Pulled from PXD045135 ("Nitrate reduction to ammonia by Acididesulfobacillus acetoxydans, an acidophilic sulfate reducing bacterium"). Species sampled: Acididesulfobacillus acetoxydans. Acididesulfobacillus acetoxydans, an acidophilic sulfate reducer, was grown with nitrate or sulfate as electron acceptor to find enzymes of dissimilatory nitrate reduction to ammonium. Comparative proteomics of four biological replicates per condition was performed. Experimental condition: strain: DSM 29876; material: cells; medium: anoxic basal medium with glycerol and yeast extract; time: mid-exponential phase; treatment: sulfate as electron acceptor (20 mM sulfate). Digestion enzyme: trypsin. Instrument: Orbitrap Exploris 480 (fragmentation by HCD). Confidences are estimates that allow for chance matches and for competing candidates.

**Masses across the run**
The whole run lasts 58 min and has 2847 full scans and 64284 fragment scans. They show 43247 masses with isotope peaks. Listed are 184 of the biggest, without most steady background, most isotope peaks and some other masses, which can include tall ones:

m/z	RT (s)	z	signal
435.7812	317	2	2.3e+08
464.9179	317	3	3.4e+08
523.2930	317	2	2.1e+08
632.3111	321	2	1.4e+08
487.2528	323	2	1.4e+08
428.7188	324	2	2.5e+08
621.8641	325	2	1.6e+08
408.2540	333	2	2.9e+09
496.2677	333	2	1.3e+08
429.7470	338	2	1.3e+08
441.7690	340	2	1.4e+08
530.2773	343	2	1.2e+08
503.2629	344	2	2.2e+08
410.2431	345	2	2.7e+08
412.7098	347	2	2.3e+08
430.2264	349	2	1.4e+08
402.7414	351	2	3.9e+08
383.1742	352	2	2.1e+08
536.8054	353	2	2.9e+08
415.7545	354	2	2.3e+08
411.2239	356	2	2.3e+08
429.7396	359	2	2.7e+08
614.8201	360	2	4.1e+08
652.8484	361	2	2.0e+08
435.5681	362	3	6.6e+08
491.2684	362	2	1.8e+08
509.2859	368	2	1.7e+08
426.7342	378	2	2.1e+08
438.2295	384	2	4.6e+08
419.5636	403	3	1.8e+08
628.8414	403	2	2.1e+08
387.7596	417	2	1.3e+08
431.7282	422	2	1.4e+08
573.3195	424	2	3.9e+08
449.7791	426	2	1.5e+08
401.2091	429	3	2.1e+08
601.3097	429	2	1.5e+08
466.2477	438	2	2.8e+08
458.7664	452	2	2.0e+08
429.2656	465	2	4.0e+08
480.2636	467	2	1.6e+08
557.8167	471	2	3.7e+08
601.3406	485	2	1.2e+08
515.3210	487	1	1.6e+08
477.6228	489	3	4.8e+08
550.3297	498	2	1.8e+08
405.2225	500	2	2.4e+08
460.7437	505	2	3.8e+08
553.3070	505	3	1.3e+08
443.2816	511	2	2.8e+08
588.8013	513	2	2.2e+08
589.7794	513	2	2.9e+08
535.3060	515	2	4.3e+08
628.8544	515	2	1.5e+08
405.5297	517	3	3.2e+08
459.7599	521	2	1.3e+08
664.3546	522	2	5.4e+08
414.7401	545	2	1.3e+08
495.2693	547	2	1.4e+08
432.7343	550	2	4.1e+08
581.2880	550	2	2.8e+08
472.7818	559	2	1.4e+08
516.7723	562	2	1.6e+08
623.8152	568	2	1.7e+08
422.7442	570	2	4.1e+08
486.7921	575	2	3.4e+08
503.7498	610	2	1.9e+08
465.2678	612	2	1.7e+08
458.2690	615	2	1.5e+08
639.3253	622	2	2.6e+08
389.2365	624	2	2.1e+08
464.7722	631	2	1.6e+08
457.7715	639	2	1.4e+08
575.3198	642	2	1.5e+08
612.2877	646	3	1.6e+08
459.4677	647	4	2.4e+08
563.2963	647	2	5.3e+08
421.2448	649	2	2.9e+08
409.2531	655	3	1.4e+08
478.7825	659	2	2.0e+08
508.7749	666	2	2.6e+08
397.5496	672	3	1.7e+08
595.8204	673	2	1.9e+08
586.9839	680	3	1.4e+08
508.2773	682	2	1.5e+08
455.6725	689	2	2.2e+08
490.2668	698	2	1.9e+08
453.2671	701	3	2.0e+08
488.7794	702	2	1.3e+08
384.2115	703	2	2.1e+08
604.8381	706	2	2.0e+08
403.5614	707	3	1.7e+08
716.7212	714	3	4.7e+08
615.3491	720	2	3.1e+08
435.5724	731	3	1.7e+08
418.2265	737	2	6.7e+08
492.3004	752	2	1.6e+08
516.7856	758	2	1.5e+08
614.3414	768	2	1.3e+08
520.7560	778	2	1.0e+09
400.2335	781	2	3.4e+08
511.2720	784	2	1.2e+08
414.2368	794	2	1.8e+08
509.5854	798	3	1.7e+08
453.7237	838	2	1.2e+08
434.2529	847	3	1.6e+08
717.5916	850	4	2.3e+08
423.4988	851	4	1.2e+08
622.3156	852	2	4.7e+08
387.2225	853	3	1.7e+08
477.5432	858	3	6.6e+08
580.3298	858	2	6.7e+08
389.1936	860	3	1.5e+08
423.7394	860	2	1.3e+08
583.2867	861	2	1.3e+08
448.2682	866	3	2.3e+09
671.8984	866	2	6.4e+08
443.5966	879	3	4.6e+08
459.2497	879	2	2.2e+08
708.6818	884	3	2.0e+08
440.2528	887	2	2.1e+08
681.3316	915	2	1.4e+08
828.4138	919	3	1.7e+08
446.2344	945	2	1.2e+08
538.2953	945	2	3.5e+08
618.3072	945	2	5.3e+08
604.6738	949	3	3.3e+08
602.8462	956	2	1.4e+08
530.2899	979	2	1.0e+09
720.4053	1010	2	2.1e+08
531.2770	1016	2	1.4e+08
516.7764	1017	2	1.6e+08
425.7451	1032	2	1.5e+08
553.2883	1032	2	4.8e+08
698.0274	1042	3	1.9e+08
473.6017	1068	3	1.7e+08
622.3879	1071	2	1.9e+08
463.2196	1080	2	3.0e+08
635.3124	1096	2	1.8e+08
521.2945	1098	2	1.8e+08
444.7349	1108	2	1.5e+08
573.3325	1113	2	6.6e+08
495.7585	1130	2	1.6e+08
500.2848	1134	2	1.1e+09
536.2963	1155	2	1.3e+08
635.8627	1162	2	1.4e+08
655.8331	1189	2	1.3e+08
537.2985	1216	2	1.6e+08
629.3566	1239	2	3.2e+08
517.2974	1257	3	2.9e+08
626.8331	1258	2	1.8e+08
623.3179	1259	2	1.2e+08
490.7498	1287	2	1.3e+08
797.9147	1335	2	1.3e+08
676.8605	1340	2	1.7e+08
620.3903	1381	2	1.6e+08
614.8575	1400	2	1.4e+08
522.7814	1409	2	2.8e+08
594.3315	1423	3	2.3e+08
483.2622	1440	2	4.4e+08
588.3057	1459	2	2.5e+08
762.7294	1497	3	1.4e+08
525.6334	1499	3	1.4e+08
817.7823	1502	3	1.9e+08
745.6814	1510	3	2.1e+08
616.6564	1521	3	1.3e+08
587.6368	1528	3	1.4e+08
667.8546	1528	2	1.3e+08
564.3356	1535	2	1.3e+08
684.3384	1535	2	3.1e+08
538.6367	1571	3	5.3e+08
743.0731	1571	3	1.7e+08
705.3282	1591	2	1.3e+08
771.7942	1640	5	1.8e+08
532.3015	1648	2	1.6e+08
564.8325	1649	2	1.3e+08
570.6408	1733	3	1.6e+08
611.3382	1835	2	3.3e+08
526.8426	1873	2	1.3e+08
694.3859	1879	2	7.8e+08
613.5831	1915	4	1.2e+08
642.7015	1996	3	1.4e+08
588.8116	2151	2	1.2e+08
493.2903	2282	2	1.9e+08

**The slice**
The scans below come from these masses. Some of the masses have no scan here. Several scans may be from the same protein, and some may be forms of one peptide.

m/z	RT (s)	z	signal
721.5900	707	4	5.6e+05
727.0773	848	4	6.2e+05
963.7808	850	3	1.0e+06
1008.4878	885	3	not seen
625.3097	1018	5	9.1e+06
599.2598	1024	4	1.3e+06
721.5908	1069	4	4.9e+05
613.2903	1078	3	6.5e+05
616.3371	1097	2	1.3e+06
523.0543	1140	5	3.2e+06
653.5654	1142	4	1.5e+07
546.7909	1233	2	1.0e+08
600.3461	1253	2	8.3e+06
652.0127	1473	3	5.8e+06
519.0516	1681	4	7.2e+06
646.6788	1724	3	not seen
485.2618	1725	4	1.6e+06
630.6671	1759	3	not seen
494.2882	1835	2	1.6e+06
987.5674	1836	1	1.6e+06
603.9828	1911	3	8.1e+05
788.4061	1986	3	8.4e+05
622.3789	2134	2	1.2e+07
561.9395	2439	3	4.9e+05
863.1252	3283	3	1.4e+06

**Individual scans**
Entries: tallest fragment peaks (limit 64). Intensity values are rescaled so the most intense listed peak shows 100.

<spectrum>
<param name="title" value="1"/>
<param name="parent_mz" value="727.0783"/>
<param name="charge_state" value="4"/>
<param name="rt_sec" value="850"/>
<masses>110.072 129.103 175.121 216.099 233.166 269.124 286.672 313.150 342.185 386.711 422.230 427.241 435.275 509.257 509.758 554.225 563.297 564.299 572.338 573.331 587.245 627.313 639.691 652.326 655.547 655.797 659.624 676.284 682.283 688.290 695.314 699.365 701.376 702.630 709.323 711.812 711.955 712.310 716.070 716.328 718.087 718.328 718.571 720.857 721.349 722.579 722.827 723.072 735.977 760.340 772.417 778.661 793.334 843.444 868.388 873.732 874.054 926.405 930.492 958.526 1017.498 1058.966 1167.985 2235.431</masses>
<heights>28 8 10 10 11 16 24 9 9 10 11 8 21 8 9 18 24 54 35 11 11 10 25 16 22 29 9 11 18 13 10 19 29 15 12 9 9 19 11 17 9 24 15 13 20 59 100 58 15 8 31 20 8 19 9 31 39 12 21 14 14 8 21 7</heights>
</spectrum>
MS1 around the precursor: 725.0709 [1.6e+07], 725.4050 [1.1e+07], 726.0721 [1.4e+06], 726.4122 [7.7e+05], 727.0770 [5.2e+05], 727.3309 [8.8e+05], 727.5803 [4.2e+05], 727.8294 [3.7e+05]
Identified fragments: [(175.12, "y1"), (435.28, "y3"), (572.34, "y4"), (286.67, "y4(2+)"), (701.38, "y5"), (772.42, "y6"), (386.71, "y6(2+)"), (843.44, "y7"), (422.23, "y7(2+)"), (930.49, "y8"), (1017.50, "y9"), (509.26, "y9(2+)"), (652.33, "y13(2+)"), (720.86, "y14(2+)"), (760.34, "y21(3+)"), (873.73, "y24(3+)"), (926.41, "y26(3+)"), (709.32, "y27(4+)"), (216.10, "b3"), (627.31, "b7"), (554.23, "b11(2+)"), (688.29, "b21(3+)"), (711.96, "b22(3+)"), (778.66, "b24(3+)"), (342.19, "y5-H2O(2+)"), (269.12, "b4-H2O"), (722.58, "parent-H2O(4+)"), (722.83, "parent-NH3(4+)"), (313.15, "int. GSAP"), (110.07, "imm(H)"), (509.76, "y9(2+) iso1"), (723.07, "parent-NH3(4+) iso1")]
Likeliest peptide: AGSAPKDQAQDQETHGGATSSAAEHFLR plus a calcium ion in place of two protons (+37.947 Da), site not determined
Confidence in the match: 0.90
From: YvlB/LiaX N-terminal domain-containing protein (DEACI_0703, A0A8S0WLK9)

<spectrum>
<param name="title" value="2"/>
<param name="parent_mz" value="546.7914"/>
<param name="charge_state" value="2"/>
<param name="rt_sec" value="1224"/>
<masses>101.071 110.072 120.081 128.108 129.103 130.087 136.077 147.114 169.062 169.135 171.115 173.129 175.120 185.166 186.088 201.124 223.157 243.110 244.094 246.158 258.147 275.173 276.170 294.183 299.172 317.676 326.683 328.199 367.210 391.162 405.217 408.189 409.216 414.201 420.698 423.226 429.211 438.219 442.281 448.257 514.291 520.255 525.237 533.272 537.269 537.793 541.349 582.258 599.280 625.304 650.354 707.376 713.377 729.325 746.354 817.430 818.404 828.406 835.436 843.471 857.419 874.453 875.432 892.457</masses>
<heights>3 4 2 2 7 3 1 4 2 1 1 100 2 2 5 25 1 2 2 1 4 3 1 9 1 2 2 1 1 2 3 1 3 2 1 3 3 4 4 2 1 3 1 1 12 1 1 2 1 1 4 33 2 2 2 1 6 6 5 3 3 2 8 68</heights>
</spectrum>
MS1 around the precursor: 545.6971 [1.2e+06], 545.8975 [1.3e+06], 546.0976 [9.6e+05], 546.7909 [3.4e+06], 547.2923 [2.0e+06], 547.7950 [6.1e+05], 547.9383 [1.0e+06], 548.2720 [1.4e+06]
Identified fragments: [(147.11, "y1"), (294.18, "y2"), (423.23, "y3"), (537.27, "y4"), (650.35, "y5"), (707.38, "y6"), (835.44, "y7"), (892.46, "y8"), (201.12, "b2"), (258.15, "b3"), (129.10, "y1-H2O"), (130.09, "y1-NH3"), (276.17, "y2-H2O"), (405.22, "y3-H2O"), (817.43, "y7-H2O"), (818.40, "y7-NH3"), (409.22, "y7-H2O(2+)"), (874.45, "y8-H2O"), (875.43, "y8-NH3"), (438.22, "y8-NH3(2+)"), (173.13, "a2"), (171.12, "int. LG"), (186.09, "int. GQ"), (243.11, "int. GQG"), (244.09, "int. NE"), (299.17, "int. LGQ"), (391.16, "int. NEF"), (414.20, "int. GINE"), (101.07, "imm(Q)"), (120.08, "imm(F)")]
Likeliest peptide: SLGQGINEFK
Confidence in the match: 0.99
From: Sec-independent protein translocase protein TatA (tatA, A0A8S0W3J7)

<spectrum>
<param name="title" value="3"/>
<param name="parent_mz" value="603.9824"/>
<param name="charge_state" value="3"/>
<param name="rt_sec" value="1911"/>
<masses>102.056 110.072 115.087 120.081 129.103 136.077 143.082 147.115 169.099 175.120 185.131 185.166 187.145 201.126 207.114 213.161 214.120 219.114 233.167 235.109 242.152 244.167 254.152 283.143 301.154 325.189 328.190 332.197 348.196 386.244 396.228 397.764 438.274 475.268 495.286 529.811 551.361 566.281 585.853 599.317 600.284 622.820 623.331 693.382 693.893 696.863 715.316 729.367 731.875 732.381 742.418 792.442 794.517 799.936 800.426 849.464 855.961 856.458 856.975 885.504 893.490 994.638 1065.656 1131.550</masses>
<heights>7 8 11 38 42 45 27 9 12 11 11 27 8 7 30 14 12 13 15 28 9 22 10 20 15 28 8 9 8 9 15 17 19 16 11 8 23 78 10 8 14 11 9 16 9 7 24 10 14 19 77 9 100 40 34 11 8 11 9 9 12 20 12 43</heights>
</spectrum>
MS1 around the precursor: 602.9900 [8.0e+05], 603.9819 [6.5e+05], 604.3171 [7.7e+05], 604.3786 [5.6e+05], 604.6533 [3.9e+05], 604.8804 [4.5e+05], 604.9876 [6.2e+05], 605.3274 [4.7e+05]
Identified fragments: [(147.12, "y1"), (1131.55, "y10"), (566.28, "y10(2+)"), (622.82, "y11(2+)"), (731.88, "y13(2+)"), (235.11, "b2"), (348.20, "b3"), (129.10, "y1-H2O"), (207.11, "a2"), (332.20, "int. LAF"), (102.06, "imm(E)"), (120.08, "imm(F)"), (136.08, "imm(Y)"), (732.38, "y13(2+) iso1")]
Likeliest peptide: YALAFIPAEARAEMEK
Confidence in the match: 0.90
From: YvlB/LiaX N-terminal domain-containing protein (DEACI_0703, A0A8S0WLK9)
Further peaks fit a co-eluting peptide: AAASLPNLLLPK, charge 2, m/z 604.38; its peaks: b2 143.08, b3 214.12, y2 244.17, b4 301.15, y7 794.52, y9 994.64

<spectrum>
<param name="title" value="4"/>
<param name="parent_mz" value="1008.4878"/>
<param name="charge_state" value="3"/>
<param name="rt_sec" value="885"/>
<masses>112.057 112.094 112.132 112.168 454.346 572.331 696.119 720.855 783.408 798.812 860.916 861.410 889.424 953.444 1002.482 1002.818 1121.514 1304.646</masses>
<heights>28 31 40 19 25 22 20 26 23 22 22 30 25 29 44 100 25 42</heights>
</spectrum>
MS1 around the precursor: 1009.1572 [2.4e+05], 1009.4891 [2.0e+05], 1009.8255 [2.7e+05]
Identified fragments: [(572.33, "y4"), (720.86, "y14(2+)"), (783.41, "b8"), (860.92, "b16(2+)"), (889.42, "b17(2+)"), (953.44, "b19(2+)"), (1002.48, "parent-H2O(3+)"), (1002.82, "parent-NH3(3+)"), (861.41, "b16(2+) iso1")]
Likeliest peptide: RAGSAPKDQAQDQETHGGATSSAAEHFLR
Confidence in the match: 0.60
Also possible: other (prob. 0.40)
From: YvlB/LiaX N-terminal domain-containing protein (DEACI_0703, A0A8S0WLK9), if the peptide is right

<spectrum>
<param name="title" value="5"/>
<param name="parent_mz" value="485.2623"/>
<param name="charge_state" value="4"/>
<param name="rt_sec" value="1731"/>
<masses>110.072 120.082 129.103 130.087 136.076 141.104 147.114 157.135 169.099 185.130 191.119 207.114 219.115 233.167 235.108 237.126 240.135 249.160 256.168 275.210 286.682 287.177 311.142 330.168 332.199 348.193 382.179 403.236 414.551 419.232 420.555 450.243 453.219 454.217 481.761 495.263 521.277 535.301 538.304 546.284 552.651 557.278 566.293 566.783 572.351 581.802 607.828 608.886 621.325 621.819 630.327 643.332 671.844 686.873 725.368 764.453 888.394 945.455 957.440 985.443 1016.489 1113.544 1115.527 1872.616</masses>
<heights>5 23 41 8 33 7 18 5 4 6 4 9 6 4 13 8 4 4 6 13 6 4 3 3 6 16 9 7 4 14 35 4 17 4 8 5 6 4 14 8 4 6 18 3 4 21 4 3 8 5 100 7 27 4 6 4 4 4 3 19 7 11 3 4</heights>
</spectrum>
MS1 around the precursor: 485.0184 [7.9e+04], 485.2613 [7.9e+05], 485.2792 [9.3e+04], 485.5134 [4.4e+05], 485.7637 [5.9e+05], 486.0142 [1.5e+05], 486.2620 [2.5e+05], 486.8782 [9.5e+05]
Relative to scan 3, the neutral mass is about 128.09 Da heavier. Shared peaks include that scan's b2, b3 and y1. Moved by the same mass, divided by the ion's charge: that scan's y10(2+) to 630.33 (y11(2+) here), y11(2+) to 686.87 (y12(2+) here).
Identified fragments: [(147.11, "y1"), (275.21, "y2"), (481.76, "y8(2+)"), (546.28, "y9(2+)"), (581.80, "y10(2+)"), (630.33, "y11(2+)"), (420.56, "y11(3+)"), (686.87, "y12(2+)"), (235.11, "b2"), (348.19, "b3"), (419.23, "b4"), (129.10, "y1-H2O"), (130.09, "y1-NH3"), (621.33, "y11-H2O(2+)"), (621.82, "y11-NH3(2+)"), (207.11, "a2"), (141.10, "int. PA-CO"), (157.14, "int. AL-CO"), (169.10, "int. PA"), (185.13, "int. AL"), (191.12, "int. AF-CO"), (219.12, "int. AF"), (256.17, "int. ALA"), (332.20, "int. LAF"), (403.24, "int. ALAF"), (120.08, "imm(F)"), (136.08, "imm(Y)")]
Likeliest peptide: YALAFIPAEARAEMEKK
Confidence in the match: 0.99
From: YvlB/LiaX N-terminal domain-containing protein (DEACI_0703, A0A8S0WLK9)

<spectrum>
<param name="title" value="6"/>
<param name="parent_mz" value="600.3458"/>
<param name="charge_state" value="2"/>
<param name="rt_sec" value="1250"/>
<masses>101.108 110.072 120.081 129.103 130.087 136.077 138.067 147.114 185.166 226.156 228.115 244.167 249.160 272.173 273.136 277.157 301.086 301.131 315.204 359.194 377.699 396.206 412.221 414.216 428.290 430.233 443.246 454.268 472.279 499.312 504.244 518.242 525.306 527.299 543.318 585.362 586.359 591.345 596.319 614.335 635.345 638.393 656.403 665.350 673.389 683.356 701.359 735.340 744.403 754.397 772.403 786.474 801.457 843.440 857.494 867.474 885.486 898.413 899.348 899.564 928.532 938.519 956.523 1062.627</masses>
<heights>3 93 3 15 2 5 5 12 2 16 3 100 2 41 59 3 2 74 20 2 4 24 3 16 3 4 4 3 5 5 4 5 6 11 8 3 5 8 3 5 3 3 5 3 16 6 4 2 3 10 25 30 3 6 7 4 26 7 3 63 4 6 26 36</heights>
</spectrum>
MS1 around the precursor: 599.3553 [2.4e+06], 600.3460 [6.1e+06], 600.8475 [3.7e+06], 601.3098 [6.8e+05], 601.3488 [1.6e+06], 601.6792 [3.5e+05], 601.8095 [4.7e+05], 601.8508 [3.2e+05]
Identified fragments: [(147.11, "y1"), (244.17, "y2"), (315.20, "y3"), (428.29, "y4"), (586.36, "y6"), (673.39, "y7"), (786.47, "y8"), (899.56, "y9"), (1062.63, "y10"), (301.13, "b2"), (414.22, "b3"), (527.30, "b4"), (614.34, "b5"), (701.36, "b6"), (772.40, "b7"), (885.49, "b8"), (443.25, "b8(2+)"), (956.52, "b9"), (129.10, "y1-H2O"), (130.09, "y1-NH3"), (226.16, "y2-H2O"), (396.21, "b3-H2O"), (596.32, "b5-H2O"), (683.36, "b6-H2O"), (754.40, "b7-H2O"), (377.70, "b7-H2O(2+)"), (867.47, "b8-H2O"), (938.52, "b9-H2O"), (273.14, "a2"), (744.40, "a7"), (857.49, "a8"), (928.53, "a9"), (591.35, "parent-H2O(2+)"), (249.16, "int. YL-CO"), (277.16, "int. YL"), (359.19, "int. LSSA"), (101.11, "imm(K)"), (110.07, "imm(H)"), (136.08, "imm(Y)")]
Likeliest peptide: HYLLSSALAPK
Confidence in the match: 0.99
From: Glycoside hydrolase superfamily (DEACI_0573, A0A8S0WLB4)

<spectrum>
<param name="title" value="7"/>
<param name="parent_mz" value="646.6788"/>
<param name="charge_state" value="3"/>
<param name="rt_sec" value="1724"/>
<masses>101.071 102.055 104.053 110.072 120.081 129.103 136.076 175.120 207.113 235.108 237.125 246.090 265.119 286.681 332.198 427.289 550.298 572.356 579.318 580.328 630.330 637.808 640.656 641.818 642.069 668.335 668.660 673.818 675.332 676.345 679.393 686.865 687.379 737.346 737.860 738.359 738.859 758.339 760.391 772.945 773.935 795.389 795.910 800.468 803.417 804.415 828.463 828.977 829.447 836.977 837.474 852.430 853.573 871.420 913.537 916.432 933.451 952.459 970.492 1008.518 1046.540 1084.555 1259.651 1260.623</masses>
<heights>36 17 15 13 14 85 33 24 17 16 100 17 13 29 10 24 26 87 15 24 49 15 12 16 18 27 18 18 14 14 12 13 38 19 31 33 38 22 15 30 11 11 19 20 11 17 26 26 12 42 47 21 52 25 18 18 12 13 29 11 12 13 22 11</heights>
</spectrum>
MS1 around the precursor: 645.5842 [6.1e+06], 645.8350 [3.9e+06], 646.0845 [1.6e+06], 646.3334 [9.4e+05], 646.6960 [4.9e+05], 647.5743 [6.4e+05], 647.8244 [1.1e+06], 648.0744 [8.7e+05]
Same neutral mass as scan 5, in a different charge state and at about the same time. The peaks in common include scan 5's b2, y11(2+) and y12(2+).
Identified fragments: [(1259.65, "y11"), (630.33, "y11(2+)"), (686.87, "y12(2+)"), (760.39, "y13(2+)"), (795.91, "y14(2+)"), (235.11, "b2"), (679.39, "b6"), (129.10, "y1-H2O"), (829.45, "b8-H2O"), (207.11, "a2"), (102.06, "imm(E)"), (104.05, "imm(M)"), (120.08, "imm(F)"), (136.08, "imm(Y)")]
Likeliest peptide: YALAFIPAEARAEMEKK
Confidence in the match: 0.90
From: YvlB/LiaX N-terminal domain-containing protein (DEACI_0703, A0A8S0WLK9)

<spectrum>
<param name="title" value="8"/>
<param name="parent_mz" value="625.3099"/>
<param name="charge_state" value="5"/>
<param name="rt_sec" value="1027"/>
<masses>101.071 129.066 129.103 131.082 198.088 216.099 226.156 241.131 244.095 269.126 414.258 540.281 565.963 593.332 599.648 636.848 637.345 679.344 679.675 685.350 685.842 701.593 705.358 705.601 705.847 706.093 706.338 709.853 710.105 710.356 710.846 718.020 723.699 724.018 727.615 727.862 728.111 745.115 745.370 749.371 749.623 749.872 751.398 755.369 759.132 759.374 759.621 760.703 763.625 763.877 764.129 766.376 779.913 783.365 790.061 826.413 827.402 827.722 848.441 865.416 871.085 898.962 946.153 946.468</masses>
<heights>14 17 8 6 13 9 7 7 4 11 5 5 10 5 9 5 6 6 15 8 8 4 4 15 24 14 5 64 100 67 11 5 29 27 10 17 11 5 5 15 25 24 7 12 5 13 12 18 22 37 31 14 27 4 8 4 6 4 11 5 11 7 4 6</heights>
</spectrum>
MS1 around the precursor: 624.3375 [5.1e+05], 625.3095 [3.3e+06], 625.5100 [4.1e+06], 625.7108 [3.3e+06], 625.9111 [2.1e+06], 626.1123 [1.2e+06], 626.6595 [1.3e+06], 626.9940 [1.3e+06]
Identified fragments: [(414.26, "y6(2+)"), (593.33, "y10(2+)"), (636.85, "y11(2+)"), (751.40, "y14(2+)"), (779.91, "y15(2+)"), (848.44, "y16(2+)"), (565.96, "y16(3+)"), (898.96, "y17(2+)"), (599.65, "y17(3+)"), (685.35, "y19(3+)"), (723.70, "y20(3+)"), (766.38, "y21(3+)"), (790.06, "y22(3+)"), (871.09, "y24(3+)"), (129.07, "b2"), (216.10, "b3"), (755.37, "b8"), (826.41, "b9"), (198.09, "b3-H2O"), (269.13, "b4-H2O"), (101.07, "a2"), (540.28, "int. PKDQA"), (637.35, "y11(2+) iso1")]
Likeliest peptide: AGSAPKDQAQDQETHGGATSSAAEHFLRVR
Confidence in the match: 0.90
From: YvlB/LiaX N-terminal domain-containing protein (DEACI_0703, A0A8S0WLK9)

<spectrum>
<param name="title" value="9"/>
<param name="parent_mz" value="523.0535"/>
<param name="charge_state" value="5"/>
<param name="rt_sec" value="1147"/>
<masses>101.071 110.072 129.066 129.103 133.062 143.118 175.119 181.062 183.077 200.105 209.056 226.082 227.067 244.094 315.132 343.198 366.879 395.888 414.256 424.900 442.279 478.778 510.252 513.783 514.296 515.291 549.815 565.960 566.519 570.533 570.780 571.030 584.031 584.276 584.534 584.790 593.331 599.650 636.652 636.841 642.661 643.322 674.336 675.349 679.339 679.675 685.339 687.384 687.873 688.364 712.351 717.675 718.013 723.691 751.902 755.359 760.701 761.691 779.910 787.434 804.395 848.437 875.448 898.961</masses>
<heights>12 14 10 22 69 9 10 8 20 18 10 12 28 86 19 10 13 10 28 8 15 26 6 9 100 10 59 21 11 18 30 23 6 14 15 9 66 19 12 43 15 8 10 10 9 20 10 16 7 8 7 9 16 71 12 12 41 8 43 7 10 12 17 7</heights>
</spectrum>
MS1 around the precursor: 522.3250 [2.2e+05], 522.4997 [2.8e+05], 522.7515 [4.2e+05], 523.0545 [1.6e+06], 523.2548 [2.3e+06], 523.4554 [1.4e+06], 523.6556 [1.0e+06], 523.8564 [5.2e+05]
Compared with scan 8, this peptide measures about 511.28 Da lighter. Shared peaks include that scan's y11(2+), y15(2+), y16(2+), y16(3+), y17(2+), y17(3+), y19(3+) and y20(3+). Shifted by that mass: that scan's b8 to 244.09 (b2 here), b9 to 315.13 (b3 here).
Identified fragments: [(175.12, "y1"), (414.26, "y6(2+)"), (478.78, "y7(2+)"), (514.30, "y8(2+)"), (343.20, "y8(3+)"), (549.82, "y9(2+)"), (366.88, "y9(3+)"), (593.33, "y10(2+)"), (395.89, "y10(3+)"), (636.84, "y11(2+)"), (424.90, "y11(3+)"), (779.91, "y15(2+)"), (848.44, "y16(2+)"), (565.96, "y16(3+)"), (898.96, "y17(2+)"), (599.65, "y17(3+)"), (642.66, "y18(3+)"), (685.34, "y19(3+)"), (723.69, "y20(3+)"), (244.09, "b2"), (315.13, "b3"), (226.08, "b2-H2O"), (227.07, "b2-NH3"), (129.07, "int. GA"), (200.11, "int. QA"), (101.07, "imm(Q)"), (110.07, "imm(H)")]
Likeliest peptide: DQAQDQETHGGATSSAAEHFLRVR
Confidence in the match: 0.99
From: YvlB/LiaX N-terminal domain-containing protein (DEACI_0703, A0A8S0WLK9)

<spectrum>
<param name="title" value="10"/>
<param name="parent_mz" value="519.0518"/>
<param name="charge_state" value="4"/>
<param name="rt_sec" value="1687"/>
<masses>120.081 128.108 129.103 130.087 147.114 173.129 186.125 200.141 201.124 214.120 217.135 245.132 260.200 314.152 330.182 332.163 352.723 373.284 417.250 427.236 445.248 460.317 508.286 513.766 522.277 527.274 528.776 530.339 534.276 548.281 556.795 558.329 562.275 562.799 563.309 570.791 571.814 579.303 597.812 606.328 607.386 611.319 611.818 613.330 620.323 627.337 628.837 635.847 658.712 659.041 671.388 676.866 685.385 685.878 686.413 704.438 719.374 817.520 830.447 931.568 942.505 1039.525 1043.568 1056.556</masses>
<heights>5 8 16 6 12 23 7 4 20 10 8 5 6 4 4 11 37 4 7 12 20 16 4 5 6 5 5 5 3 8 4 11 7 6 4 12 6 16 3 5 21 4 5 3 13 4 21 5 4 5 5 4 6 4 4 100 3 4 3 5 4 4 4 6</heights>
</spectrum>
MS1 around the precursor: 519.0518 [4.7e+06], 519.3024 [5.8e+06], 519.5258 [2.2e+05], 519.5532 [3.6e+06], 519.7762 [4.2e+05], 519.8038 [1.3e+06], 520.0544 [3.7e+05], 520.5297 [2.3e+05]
Identified fragments: [(147.11, "y1"), (260.20, "y2"), (373.28, "y3"), (460.32, "y4"), (607.39, "y5"), (704.44, "y6"), (352.72, "y6(2+)"), (817.52, "y7"), (931.57, "y8"), (658.71, "y18(3+)"), (201.12, "b2"), (830.45, "b8"), (1043.57, "b10"), (522.28, "b10(2+)"), (571.81, "b11(2+)"), (628.84, "b12(2+)"), (685.39, "b13(2+)"), (129.10, "y1-H2O"), (130.09, "y1-NH3"), (513.77, "b10-NH3(2+)"), (563.31, "b11-NH3(2+)"), (620.32, "b12-NH3(2+)"), (676.87, "b13-NH3(2+)"), (173.13, "a2"), (186.13, "int. VN-CO"), (214.12, "int. VN"), (217.14, "int. PF-CO"), (245.13, "int. PF"), (314.15, "int. PFS-H2O"), (332.16, "int. PFS"), (427.24, "int. VNVN"), (445.25, "int. IPFS"), (558.33, "int. PFSLI"), (120.08, "imm(F)"), (659.04, "y18(3+) iso1")]
Likeliest peptide: VTGDKSNKVNVNIPFSLIK
Confidence in the match: 0.99
From: YvlB/LiaX N-terminal domain-containing protein (DEACI_0703, A0A8S0WLK9)

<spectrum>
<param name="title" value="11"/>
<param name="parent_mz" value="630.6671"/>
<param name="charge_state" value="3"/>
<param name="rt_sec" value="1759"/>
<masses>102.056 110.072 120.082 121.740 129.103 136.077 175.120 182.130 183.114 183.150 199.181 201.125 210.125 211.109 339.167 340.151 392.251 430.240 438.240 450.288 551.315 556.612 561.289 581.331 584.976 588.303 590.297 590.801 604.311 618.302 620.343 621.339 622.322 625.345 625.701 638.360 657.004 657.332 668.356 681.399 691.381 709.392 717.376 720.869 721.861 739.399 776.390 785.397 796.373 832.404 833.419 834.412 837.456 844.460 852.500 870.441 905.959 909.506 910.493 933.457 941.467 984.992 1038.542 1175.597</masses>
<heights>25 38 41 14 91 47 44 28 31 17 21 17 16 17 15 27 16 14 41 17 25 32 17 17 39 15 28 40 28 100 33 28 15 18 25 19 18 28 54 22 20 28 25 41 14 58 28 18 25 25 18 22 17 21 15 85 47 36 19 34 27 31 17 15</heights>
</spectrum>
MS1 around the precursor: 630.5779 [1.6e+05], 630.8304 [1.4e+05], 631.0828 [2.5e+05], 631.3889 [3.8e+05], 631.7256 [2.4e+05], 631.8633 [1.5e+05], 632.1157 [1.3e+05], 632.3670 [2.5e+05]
Identified fragments: [(175.12, "y1"), (430.24, "y4"), (561.29, "y5"), (618.30, "y6"), (717.38, "y7"), (832.40, "y8"), (933.46, "y9"), (681.40, "b7"), (844.46, "b8"), (199.18, "a2"), (136.08, "imm(Y)")]
Likeliest peptide: ILPQGTAYITDVGMTGPR
Confidence in the match: 0.99
From: Metallophosphoesterase (DEACI_0365, A0A8S0X6F9)

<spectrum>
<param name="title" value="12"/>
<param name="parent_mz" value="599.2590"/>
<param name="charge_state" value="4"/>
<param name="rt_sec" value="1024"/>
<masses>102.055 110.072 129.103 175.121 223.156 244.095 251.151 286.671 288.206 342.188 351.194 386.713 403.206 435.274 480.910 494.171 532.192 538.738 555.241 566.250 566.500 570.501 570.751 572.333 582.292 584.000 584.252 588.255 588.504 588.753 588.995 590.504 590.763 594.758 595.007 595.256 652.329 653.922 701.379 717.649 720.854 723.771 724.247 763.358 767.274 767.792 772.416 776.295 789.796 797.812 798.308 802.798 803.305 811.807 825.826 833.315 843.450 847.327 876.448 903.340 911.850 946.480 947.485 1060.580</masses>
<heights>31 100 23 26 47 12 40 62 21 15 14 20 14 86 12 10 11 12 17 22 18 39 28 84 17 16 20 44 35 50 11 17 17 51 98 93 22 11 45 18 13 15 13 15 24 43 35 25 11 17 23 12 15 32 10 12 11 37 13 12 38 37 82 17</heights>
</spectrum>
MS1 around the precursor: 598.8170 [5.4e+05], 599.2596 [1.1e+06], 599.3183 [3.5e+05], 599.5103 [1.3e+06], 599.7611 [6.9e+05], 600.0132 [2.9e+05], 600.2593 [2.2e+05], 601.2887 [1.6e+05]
Identified fragments: [(175.12, "y1"), (288.21, "y2"), (435.27, "y3"), (572.33, "y4"), (286.67, "y4(2+)"), (701.38, "y5"), (351.19, "y5(2+)"), (772.42, "y6"), (386.71, "y6(2+)"), (843.45, "y7"), (652.33, "y13(2+)"), (720.85, "y14(2+)"), (480.91, "y14(3+)"), (717.65, "y20(3+)"), (570.50, "y21(4+)"), (244.10, "b2"), (776.30, "b15(2+)"), (811.81, "b16(2+)"), (847.33, "b17(2+)"), (911.85, "b18(2+)"), (653.92, "b19(3+)"), (342.19, "y5-H2O(2+)"), (723.77, "b14-H2O(2+)"), (802.80, "b16-H2O(2+)"), (803.31, "b16-NH3(2+)"), (903.34, "b18-NH3(2+)"), (594.76, "parent-H2O(4+)"), (595.01, "parent-NH3(4+)"), (102.06, "imm(E)"), (110.07, "imm(H)"), (570.75, "y21(4+) iso1"), (595.26, "parent-NH3(4+) iso1")]
Likeliest peptide: DQAQDQETHGGATSSAAEHFLR with a calcium ion in place of two protons (+37.947 Da); the site is not settled
Confidence in the match: 0.40
Also possible: other (prob. 0.60)
From: YvlB/LiaX N-terminal domain-containing protein (DEACI_0703, A0A8S0WLK9), if the peptide is right

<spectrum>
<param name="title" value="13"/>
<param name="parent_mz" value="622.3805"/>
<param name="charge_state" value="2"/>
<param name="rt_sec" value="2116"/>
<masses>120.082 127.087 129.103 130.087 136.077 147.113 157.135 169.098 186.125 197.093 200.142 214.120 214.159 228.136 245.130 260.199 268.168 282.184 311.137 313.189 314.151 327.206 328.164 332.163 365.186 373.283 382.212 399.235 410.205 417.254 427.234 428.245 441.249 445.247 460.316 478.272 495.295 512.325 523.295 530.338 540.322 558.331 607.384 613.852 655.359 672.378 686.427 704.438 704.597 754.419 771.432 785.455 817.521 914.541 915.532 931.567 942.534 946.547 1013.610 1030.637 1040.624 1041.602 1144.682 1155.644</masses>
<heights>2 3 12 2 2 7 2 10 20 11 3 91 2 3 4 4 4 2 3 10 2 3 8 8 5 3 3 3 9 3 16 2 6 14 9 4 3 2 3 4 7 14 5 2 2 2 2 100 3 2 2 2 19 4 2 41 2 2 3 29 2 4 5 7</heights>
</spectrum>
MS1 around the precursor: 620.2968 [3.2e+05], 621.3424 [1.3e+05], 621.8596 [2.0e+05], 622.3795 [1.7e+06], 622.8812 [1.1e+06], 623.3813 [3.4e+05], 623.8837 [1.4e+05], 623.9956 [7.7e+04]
Against scan 10, the neutral mass is about 829.43 Da lighter. The peaks in common include that scan's y1, y2, y3, y4, y5, y6, y7 and y8.
Identified fragments: [(147.11, "y1"), (260.20, "y2"), (373.28, "y3"), (460.32, "y4"), (607.38, "y5"), (704.44, "y6"), (817.52, "y7"), (931.57, "y8"), (1030.64, "y9"), (1144.68, "y10"), (214.12, "b2"), (313.19, "b3"), (427.23, "b4"), (540.32, "b5"), (129.10, "y1-H2O"), (130.09, "y1-NH3"), (686.43, "y6-H2O"), (914.54, "y8-NH3"), (1013.61, "y9-NH3"), (197.09, "b2-NH3"), (410.21, "b4-NH3"), (523.30, "b5-NH3"), (186.13, "a2"), (399.24, "a4"), (512.33, "a5"), (200.14, "int. NI-CO"), (228.14, "int. NI"), (245.13, "int. PF"), (314.15, "int. PFS-H2O"), (327.21, "int. VNI"), (328.16, "int. NVN"), (332.16, "int. PFS"), (441.25, "int. NVNI"), (445.25, "int. IPFS"), (558.33, "int. PFSLI"), (120.08, "imm(F)")]
Likeliest peptide: VNVNIPFSLIK
Confidence in the match: 0.99
From: YvlB/LiaX N-terminal domain-containing protein (DEACI_0703, A0A8S0WLK9)

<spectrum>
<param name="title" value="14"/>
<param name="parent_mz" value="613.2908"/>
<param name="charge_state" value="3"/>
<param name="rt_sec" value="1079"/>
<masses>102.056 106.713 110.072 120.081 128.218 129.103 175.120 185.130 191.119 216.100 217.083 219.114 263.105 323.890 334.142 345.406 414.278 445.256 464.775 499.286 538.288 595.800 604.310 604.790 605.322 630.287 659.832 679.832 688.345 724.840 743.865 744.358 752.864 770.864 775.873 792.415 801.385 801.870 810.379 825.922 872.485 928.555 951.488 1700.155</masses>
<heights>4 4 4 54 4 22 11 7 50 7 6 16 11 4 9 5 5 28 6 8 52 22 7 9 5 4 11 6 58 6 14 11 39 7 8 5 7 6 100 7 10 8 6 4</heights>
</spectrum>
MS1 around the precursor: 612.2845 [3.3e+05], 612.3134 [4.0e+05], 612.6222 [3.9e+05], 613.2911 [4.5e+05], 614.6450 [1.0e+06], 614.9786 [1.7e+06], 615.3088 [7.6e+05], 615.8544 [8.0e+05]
Identified fragments: [(175.12, "y1"), (445.26, "y7(2+)"), (538.29, "y9(2+)"), (595.80, "y10(2+)"), (659.83, "y11(2+)"), (688.35, "y12(2+)"), (752.86, "y13(2+)"), (810.38, "y14(2+)"), (219.11, "b2"), (334.14, "b3"), (872.49, "y7-NH3"), (679.83, "y12-NH3(2+)"), (743.87, "y13-H2O(2+)"), (744.36, "y13-NH3(2+)"), (801.87, "y14-NH3(2+)"), (191.12, "a2"), (263.11, "int. FD"), (102.06, "imm(E)"), (120.08, "imm(F)")]
Likeliest peptide: AFDEGQDGEPYLGQRR
Confidence in the match: 0.99
From: YvlB/LiaX N-terminal domain-containing protein (DEACI_0703, A0A8S0WLK9)

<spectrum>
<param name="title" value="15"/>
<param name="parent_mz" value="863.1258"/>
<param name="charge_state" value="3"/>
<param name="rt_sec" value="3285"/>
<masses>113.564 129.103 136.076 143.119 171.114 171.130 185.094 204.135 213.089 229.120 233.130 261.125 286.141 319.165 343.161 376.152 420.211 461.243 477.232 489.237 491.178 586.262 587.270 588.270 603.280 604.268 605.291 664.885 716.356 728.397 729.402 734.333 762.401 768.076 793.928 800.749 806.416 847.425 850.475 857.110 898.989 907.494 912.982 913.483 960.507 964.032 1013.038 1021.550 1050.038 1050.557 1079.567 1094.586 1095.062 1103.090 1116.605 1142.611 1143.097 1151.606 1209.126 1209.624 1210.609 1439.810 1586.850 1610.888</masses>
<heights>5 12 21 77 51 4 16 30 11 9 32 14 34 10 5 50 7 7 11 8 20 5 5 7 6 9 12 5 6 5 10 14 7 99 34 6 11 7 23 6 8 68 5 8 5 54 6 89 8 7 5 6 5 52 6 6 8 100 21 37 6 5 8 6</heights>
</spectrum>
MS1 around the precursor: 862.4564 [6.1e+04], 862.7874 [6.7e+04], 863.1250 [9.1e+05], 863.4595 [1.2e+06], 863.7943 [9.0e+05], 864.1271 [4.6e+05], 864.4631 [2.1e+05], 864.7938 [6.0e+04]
Identified fragments: [(204.14, "y2"), (319.17, "y3"), (420.21, "y4"), (477.23, "y5"), (605.29, "y6"), (734.33, "y7"), (847.43, "y8"), (960.51, "y9"), (1116.61, "y10"), (664.89, "y12(2+)"), (729.40, "y13(2+)"), (1586.85, "y14"), (793.93, "y14(2+)"), (850.48, "y15(2+)"), (907.49, "y16(2+)"), (964.03, "y17(2+)"), (1021.55, "y18(2+)"), (1103.09, "y19(2+)"), (1151.61, "y20(2+)"), (768.08, "y20(3+)"), (1209.13, "y21(2+)"), (806.42, "y21(3+)"), (171.11, "b2"), (286.14, "b3"), (129.10, "y1-H2O"), (588.27, "y6-NH3"), (1439.81, "y13-H2O"), (898.99, "y16-NH3(2+)"), (1013.04, "y18-NH3(2+)"), (1142.61, "y20-H2O(2+)"), (1143.10, "y20-NH3(2+)"), (143.12, "a2"), (857.11, "parent-H2O(3+)"), (185.09, "int. DP-CO"), (213.09, "int. DP"), (229.12, "int. LD"), (233.13, "int. PY-CO"), (261.13, "int. PY"), (343.16, "int. DIN"), (376.15, "int. DPY"), (489.24, "int. LDPY"), (491.18, "int. DPYD"), (603.28, "int. PYDIN"), (136.08, "imm(Y)"), (1209.62, "y21(2+) iso1")]
Likeliest peptide: GLDPYDINIEELVRLLEQGTDGK
Confidence in the match: 0.90
From: YvlB/LiaX N-terminal domain-containing protein (DEACI_0703, A0A8S0WLK9)

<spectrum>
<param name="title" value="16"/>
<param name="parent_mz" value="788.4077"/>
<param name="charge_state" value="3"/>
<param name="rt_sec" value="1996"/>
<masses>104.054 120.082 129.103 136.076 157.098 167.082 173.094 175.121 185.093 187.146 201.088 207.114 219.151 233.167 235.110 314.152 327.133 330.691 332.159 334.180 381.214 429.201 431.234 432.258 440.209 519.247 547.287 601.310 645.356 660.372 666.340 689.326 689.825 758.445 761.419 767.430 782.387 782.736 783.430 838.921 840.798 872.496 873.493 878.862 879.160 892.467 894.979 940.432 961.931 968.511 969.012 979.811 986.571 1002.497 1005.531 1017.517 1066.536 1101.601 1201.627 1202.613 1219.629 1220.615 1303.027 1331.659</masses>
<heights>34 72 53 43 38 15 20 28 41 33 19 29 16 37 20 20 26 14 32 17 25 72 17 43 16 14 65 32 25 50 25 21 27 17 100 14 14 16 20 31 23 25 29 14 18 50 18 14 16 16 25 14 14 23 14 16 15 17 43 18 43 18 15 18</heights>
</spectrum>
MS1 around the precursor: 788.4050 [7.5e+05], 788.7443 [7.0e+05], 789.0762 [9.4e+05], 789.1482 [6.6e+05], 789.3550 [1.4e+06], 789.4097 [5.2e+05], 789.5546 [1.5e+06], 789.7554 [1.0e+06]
Identified fragments: [(175.12, "y1"), (645.36, "y5"), (758.45, "y6"), (872.50, "y7"), (201.09, "b2"), (1002.50, "b9"), (689.33, "b12(2+)"), (173.09, "a2"), (104.05, "imm(M)"), (136.08, "imm(Y)"), (689.83, "b12(2+) iso1"), (873.49, "y7 iso1")]
Likeliest peptide: AEMEKKGLDPYDINIEELVR picked at isotope +1
Confidence in the match: 0.80
Also possible: AEMEKKGLDPYDIN(deam)IEELVR (prob. 0.10)
From: YvlB/LiaX N-terminal domain-containing protein (DEACI_0703, A0A8S0WLK9)

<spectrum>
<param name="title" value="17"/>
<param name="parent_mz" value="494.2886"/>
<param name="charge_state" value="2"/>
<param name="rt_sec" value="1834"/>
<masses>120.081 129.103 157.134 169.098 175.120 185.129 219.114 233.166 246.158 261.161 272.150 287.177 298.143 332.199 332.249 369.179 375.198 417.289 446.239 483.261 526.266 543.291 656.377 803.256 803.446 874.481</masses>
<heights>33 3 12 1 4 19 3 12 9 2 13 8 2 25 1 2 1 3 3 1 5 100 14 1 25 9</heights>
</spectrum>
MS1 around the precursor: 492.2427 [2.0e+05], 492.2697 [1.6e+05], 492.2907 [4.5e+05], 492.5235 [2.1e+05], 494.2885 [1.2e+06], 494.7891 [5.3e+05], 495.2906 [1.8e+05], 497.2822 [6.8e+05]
Identified fragments: [(175.12, "y1"), (246.16, "y2"), (375.20, "y3"), (446.24, "y4"), (543.29, "y5"), (272.15, "y5(2+)"), (656.38, "y6"), (803.45, "y7"), (874.48, "y8"), (185.13, "b2"), (332.20, "b3"), (526.27, "y5-NH3"), (157.13, "a2"), (169.10, "int. PA"), (219.11, "int. AF"), (233.17, "int. FI-CO"), (261.16, "int. FI"), (298.14, "int. PAE"), (369.18, "int. PAEA"), (120.08, "imm(F)")]
Likeliest peptide: LAFIPAEAR
Confidence in the match: 0.99
From: YvlB/LiaX N-terminal domain-containing protein (DEACI_0703, A0A8S0WLK9)

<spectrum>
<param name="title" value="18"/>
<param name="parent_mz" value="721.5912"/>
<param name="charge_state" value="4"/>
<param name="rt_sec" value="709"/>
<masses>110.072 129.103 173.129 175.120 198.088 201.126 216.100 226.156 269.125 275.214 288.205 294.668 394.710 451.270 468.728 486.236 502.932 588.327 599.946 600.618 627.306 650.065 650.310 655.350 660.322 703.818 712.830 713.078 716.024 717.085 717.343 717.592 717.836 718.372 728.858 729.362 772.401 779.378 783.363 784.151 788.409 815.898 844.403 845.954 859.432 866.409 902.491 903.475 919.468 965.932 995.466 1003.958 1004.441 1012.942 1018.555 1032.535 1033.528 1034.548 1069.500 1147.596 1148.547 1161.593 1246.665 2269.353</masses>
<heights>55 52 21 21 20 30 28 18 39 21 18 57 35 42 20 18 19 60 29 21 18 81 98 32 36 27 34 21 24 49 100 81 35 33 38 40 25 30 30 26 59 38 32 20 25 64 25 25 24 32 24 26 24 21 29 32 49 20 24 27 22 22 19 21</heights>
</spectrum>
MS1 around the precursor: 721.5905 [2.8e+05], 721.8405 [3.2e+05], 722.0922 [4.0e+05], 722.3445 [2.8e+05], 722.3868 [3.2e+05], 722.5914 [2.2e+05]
Identified fragments: [(175.12, "y1"), (288.21, "y2"), (588.33, "y4"), (294.67, "y4(2+)"), (788.41, "y6"), (394.71, "y6(2+)"), (859.43, "y7"), (660.32, "y13(2+)"), (728.86, "y14(2+)"), (486.24, "y14(3+)"), (779.38, "y15(2+)"), (866.41, "y24(3+)"), (216.10, "b3"), (627.31, "b7"), (1069.50, "b11"), (1012.94, "b21(2+)"), (198.09, "b3-H2O"), (269.13, "b4-H2O"), (468.73, "b10-H2O(2+)"), (1003.96, "b21-H2O(2+)"), (1004.44, "b21-NH3(2+)"), (717.09, "parent-H2O(4+)"), (717.34, "parent-NH3(4+)"), (226.16, "int. PK"), (110.07, "imm(H)"), (717.59, "parent-NH3(4+) iso1"), (729.36, "y14(2+) iso1")]
Likeliest peptide: AGSAPKDQAQDQETHGGATSSAAEH(ox)FLR
Confidence in the match: 0.35
Also possible: other (prob. 0.65)
From: YvlB/LiaX N-terminal domain-containing protein (DEACI_0703, A0A8S0WLK9), if the peptide is right

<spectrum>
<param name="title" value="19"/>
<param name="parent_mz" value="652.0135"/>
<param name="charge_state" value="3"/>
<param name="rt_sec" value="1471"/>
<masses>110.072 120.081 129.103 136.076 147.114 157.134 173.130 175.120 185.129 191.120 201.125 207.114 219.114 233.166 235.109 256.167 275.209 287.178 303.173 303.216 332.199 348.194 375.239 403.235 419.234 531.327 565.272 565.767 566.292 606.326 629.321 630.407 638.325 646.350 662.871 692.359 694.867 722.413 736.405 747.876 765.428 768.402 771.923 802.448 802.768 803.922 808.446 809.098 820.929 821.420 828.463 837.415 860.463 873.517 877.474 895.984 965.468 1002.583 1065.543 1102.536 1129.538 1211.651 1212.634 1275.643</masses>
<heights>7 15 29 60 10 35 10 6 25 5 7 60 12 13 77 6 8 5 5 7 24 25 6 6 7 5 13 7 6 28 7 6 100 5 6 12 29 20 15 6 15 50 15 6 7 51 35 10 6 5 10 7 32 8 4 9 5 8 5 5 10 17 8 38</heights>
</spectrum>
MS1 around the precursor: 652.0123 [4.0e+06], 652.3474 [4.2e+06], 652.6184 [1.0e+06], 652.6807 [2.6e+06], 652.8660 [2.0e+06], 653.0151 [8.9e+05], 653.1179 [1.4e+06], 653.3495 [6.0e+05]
Against scan 5, this peptide measures about 16.00 Da heavier. Recurring here: that scan's b2, b3, b4, y1 and y2. Moved by the same mass, divided by the ion's charge: that scan's y11(2+) to 638.33, y12(2+) to 694.87.
Identified fragments: [(147.11, "y1"), (275.21, "y2"), (1275.64, "y11"), (638.33, "y11(2+)"), (694.87, "y12(2+)"), (768.40, "y13(2+)"), (803.92, "y14(2+)"), (860.46, "y15(2+)"), (895.98, "y16(2+)"), (235.11, "b2"), (348.19, "b3"), (419.23, "b4"), (129.10, "y1-H2O"), (1211.65, "y11-CH4SO"), (606.33, "y11-CH4SO(2+)"), (629.32, "y11-H2O(2+)"), (662.87, "y12-CH4SO(2+)"), (736.41, "y13-CH4SO(2+)"), (771.92, "y14-CH4SO(2+)"), (828.46, "y15-CH4SO(2+)"), (207.11, "a2"), (157.13, "int. AL-CO"), (185.13, "int. AL"), (191.12, "int. AF-CO"), (219.11, "int. AF"), (256.17, "int. ALA"), (332.20, "int. LAF"), (403.24, "int. ALAF"), (120.08, "imm(F)"), (136.08, "imm(Y)")]
Likeliest peptide: YALAFIPAEARAEM(ox)EKK
Confidence in the match: 0.99
From: YvlB/LiaX N-terminal domain-containing protein (DEACI_0703, A0A8S0WLK9)
Further peaks fit a co-eluting peptide: SILKEPAIHQFAEDSIR, charge 3, m/z 652.02; its peaks: y1 175.12, b2 201.13, y3 375.24, y7 837.42, y8 965.47, y9 1102.54

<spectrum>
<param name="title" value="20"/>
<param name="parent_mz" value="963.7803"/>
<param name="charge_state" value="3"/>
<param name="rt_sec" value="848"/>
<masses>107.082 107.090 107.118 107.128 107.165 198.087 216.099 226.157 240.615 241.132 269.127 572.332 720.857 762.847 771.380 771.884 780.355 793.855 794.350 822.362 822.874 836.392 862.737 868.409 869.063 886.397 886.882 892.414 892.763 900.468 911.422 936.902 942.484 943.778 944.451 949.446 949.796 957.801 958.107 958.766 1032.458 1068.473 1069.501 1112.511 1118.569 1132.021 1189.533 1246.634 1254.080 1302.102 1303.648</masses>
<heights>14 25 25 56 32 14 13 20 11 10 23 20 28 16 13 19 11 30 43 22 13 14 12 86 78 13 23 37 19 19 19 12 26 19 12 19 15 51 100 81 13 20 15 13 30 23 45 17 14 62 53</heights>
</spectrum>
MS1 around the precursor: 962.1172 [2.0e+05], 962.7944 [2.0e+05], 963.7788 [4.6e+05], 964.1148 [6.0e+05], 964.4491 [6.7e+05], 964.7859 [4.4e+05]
Identified fragments: [(572.33, "y4"), (1118.57, "y10"), (1246.63, "y12"), (1303.65, "y13"), (720.86, "y14(2+)"), (771.38, "y15(2+)"), (1032.46, "y19(2+)"), (1132.02, "y21(2+)"), (1189.53, "y22(2+)"), (1302.10, "y24(2+)"), (216.10, "b3"), (1069.50, "b11"), (793.86, "b15(2+)"), (822.36, "b16(2+)"), (886.40, "b18(2+)"), (936.90, "b19(2+)"), (198.09, "b3-H2O"), (269.13, "b4-H2O"), (958.11, "parent-NH3(3+)"), (771.88, "y15(2+) iso1"), (794.35, "b15(2+) iso1")]
Likeliest peptide: AGSAPKDQAQDQETHGGATSSAAEHFLR with a sodium ion in place of a proton (+21.982 Da) (unlocalised)
Confidence in the match: 0.40
Also possible: other (prob. 0.60)
From: YvlB/LiaX N-terminal domain-containing protein (DEACI_0703, A0A8S0WLK9), if the peptide is right

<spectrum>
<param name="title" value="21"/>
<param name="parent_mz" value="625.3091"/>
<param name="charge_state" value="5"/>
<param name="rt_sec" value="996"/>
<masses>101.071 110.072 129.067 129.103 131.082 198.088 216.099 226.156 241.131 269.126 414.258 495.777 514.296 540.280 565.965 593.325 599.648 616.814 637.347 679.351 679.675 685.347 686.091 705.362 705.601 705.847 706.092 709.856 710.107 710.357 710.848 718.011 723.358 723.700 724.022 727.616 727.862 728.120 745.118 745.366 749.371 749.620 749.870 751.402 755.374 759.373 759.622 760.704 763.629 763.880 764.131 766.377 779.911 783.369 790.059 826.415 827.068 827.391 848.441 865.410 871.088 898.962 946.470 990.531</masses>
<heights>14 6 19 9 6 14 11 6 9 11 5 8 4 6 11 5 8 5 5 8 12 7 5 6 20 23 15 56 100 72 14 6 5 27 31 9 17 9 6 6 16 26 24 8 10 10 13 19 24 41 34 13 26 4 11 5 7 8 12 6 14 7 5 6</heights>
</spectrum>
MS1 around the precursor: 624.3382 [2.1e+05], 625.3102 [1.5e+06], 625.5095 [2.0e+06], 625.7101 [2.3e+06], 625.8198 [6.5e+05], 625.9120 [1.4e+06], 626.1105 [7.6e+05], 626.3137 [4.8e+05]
Same precursor as scan 8. Recurring here: that scan's y16(3+), y17(2+), y17(3+), y19(3+), y20(3+), y21(3+), y22(3+) and y24(3+).
Identified fragments: [(414.26, "y6(2+)"), (514.30, "y8(2+)"), (593.33, "y10(2+)"), (751.40, "y14(2+)"), (779.91, "y15(2+)"), (848.44, "y16(2+)"), (565.97, "y16(3+)"), (898.96, "y17(2+)"), (599.65, "y17(3+)"), (685.35, "y19(3+)"), (723.70, "y20(3+)"), (766.38, "y21(3+)"), (790.06, "y22(3+)"), (871.09, "y24(3+)"), (129.07, "b2"), (216.10, "b3"), (755.37, "b8"), (826.42, "b9"), (198.09, "b3-H2O"), (269.13, "b4-H2O"), (101.07, "a2"), (540.28, "int. PKDQA"), (110.07, "imm(H)")]
Likeliest peptide: AGSAPKDQAQDQETHGGATSSAAEHFLRVR
Confidence in the match: 0.90
From: YvlB/LiaX N-terminal domain-containing protein (DEACI_0703, A0A8S0WLK9)

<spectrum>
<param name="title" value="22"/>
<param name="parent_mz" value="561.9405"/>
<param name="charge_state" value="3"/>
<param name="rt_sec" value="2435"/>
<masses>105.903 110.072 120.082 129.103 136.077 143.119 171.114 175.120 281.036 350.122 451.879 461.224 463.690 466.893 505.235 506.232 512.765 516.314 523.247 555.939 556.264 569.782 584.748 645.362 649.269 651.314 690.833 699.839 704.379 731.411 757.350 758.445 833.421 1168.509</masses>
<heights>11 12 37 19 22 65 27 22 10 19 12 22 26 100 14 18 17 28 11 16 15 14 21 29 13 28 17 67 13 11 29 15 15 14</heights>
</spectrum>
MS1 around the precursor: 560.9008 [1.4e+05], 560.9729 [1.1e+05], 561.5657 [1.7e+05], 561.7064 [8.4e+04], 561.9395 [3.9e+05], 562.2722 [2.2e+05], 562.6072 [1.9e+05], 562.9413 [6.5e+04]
Compared with scan 15, the neutral mass is about 903.56 Da lighter. Shared peaks include scan 15's b2. Moved by the same mass, divided by the ion's charge: scan 15's y18(2+) to 569.78 (y9(2+) here), y19(2+) to 651.31 (y10(2+) here), y20(2+) to 699.84 (y11(2+) here), y21(2+) to 757.35 (y12(2+) here), y21(3+) to 505.24 (y12(3+) here).
Identified fragments: [(175.12, "y1"), (516.31, "y4"), (645.36, "y5"), (758.45, "y6"), (569.78, "y9(2+)"), (651.31, "y10(2+)"), (699.84, "y11(2+)"), (757.35, "y12(2+)"), (505.24, "y12(3+)"), (171.11, "b2"), (1168.51, "b10"), (690.83, "y11-H2O(2+)"), (143.12, "a2"), (555.94, "parent-H2O(3+)"), (556.26, "parent-NH3(3+)"), (136.08, "imm(Y)")]
Likeliest peptide: GLDPYDINIEELVR with a potassium ion in place of a proton (+37.956 Da) (unlocalised)
Confidence in the match: 0.90
From: YvlB/LiaX N-terminal domain-containing protein (DEACI_0703, A0A8S0WLK9)

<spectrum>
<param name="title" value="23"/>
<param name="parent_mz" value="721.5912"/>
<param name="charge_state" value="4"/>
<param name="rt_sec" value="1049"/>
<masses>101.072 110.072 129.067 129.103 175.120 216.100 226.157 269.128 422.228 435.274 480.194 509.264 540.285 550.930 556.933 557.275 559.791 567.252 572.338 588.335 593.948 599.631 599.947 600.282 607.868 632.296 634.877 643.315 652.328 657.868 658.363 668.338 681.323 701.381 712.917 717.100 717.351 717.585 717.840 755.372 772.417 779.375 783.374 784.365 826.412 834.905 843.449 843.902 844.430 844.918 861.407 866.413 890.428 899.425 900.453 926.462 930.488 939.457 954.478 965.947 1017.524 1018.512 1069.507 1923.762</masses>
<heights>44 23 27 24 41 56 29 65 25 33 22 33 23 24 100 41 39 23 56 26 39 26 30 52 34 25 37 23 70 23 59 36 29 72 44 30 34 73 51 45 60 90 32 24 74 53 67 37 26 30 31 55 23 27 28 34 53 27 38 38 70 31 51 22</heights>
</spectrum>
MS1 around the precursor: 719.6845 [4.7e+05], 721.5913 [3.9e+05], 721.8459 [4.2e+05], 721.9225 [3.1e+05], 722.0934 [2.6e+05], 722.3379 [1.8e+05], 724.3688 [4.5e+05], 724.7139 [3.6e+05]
Compared with scan 1, this peptide measures about 21.95 Da lighter. Recurring here: that scan's y4, y5, y6, y7, y7(2+), y8, y9(2+) and y13(2+). Moved by the same mass, divided by the ion's charge: scan 1's y24(3+) to 866.41.
Identified fragments: [(175.12, "y1"), (435.27, "y3"), (572.34, "y4"), (701.38, "y5"), (772.42, "y6"), (843.45, "y7"), (422.23, "y7(2+)"), (930.49, "y8"), (1017.52, "y9"), (509.26, "y9(2+)"), (559.79, "y10(2+)"), (652.33, "y13(2+)"), (779.38, "y15(2+)"), (843.90, "y16(2+)"), (866.41, "y24(3+)"), (129.07, "b2"), (216.10, "b3"), (755.37, "b8"), (826.41, "b9"), (954.48, "b10"), (1069.51, "b11"), (643.32, "y13-H2O(2+)"), (834.91, "y16-H2O(2+)"), (899.43, "y17-NH3(2+)"), (269.13, "b4-H2O"), (101.07, "a2"), (717.10, "parent-H2O(4+)"), (226.16, "int. PK"), (540.29, "int. PKDQA"), (668.34, "int. PKDQAQ"), (110.07, "imm(H)"), (717.35, "parent-H2O(4+) iso1")]
Likeliest peptide: AGSAPKDQAQDQETH(ox)GGATSSAAEHFLR
Confidence in the match: 0.70
Also possible: other (prob. 0.30)
From: YvlB/LiaX N-terminal domain-containing protein (DEACI_0703, A0A8S0WLK9), if the peptide is right

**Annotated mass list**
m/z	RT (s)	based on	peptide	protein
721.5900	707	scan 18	AGSAPKDQAQDQETHGGATSSAAEH(ox)FLR (only a guess)	YvlB/LiaX N-terminal domain-containing protein (A0A8S0WLK9), if the peptide is right
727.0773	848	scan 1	AGSAPKDQAQDQETHGGATSSAAEHFLR, carrying a calcium ion in place of two protons (+37.947 Da) at an undetermined site	YvlB/LiaX N-terminal domain-containing protein (A0A8S0WLK9)
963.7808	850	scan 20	AGSAPKDQAQDQETHGGATSSAAEHFLR, carrying a sodium ion in place of a proton (+21.982 Da) at an undetermined site (only a guess)	YvlB/LiaX N-terminal domain-containing protein (A0A8S0WLK9), if the peptide is right
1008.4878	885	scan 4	RAGSAPKDQAQDQETHGGATSSAAEHFLR (uncertain)	YvlB/LiaX N-terminal domain-containing protein (A0A8S0WLK9), if the peptide is right
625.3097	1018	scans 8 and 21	AGSAPKDQAQDQETHGGATSSAAEHFLRVR	YvlB/LiaX N-terminal domain-containing protein (A0A8S0WLK9)
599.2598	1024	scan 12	DQAQDQETHGGATSSAAEHFLR, carrying a calcium ion in place of two protons (+37.947 Da) at an undetermined site (only a guess)	YvlB/LiaX N-terminal domain-containing protein (A0A8S0WLK9), if the peptide is right
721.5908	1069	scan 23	AGSAPKDQAQDQETH(ox)GGATSSAAEHFLR (uncertain)	YvlB/LiaX N-terminal domain-containing protein (A0A8S0WLK9), if the peptide is right
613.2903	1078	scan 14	AFDEGQDGEPYLGQRR	YvlB/LiaX N-terminal domain-containing protein (A0A8S0WLK9)
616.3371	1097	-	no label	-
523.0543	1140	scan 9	DQAQDQETHGGATSSAAEHFLRVR	YvlB/LiaX N-terminal domain-containing protein (A0A8S0WLK9)
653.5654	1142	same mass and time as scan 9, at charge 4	DQAQDQETHGGATSSAAEHFLRVR	YvlB/LiaX N-terminal domain-containing protein (A0A8S0WLK9)
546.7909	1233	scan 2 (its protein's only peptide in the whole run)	SLGQGINEFK	tatA (rests on one peptide)
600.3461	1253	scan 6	HYLLSSALAPK	Glycoside hydrolase superfamily (A0A8S0WLB4)
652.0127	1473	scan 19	YALAFIPAEARAEM(ox)EKK	YvlB/LiaX N-terminal domain-containing protein (A0A8S0WLK9)
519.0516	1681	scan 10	VTGDKSNKVNVNIPFSLIK	YvlB/LiaX N-terminal domain-containing protein (A0A8S0WLK9)
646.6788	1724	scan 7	YALAFIPAEARAEMEKK	YvlB/LiaX N-terminal domain-containing protein (A0A8S0WLK9)
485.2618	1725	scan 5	YALAFIPAEARAEMEKK	YvlB/LiaX N-terminal domain-containing protein (A0A8S0WLK9)
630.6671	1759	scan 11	ILPQGTAYITDVGMTGPR	Metallophosphoesterase (A0A8S0X6F9)
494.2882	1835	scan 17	LAFIPAEAR	YvlB/LiaX N-terminal domain-containing protein (A0A8S0WLK9)
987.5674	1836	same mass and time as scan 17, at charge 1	LAFIPAEAR	YvlB/LiaX N-terminal domain-containing protein (A0A8S0WLK9)
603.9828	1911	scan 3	YALAFIPAEARAEMEK	YvlB/LiaX N-terminal domain-containing protein (A0A8S0WLK9)
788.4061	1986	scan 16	AEMEKKGLDPYDINIEELVR picked at isotope +1 (uncertain)	YvlB/LiaX N-terminal domain-containing protein (A0A8S0WLK9)
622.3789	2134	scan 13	VNVNIPFSLIK	YvlB/LiaX N-terminal domain-containing protein (A0A8S0WLK9)
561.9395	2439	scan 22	GLDPYDINIEELVR, carrying a potassium ion in place of a proton (+37.956 Da) at an undetermined site	YvlB/LiaX N-terminal domain-containing protein (A0A8S0WLK9)
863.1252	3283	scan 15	GLDPYDINIEELVRLLEQGTDGK	YvlB/LiaX N-terminal domain-containing protein (A0A8S0WLK9)

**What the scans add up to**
- Scans 1, 3, 5, 7, 8, 9, 10, 13, 14, 15, 16, 17, 19, 21 and 22: 12 peptides of YvlB/LiaX N-terminal domain-containing protein (DEACI_0703, A0A8S0WLK9). These scans cover residues 30-94 and 102-141 of its 162 residues. Scans 4, 12, 18, 20 and 23 may belong here too.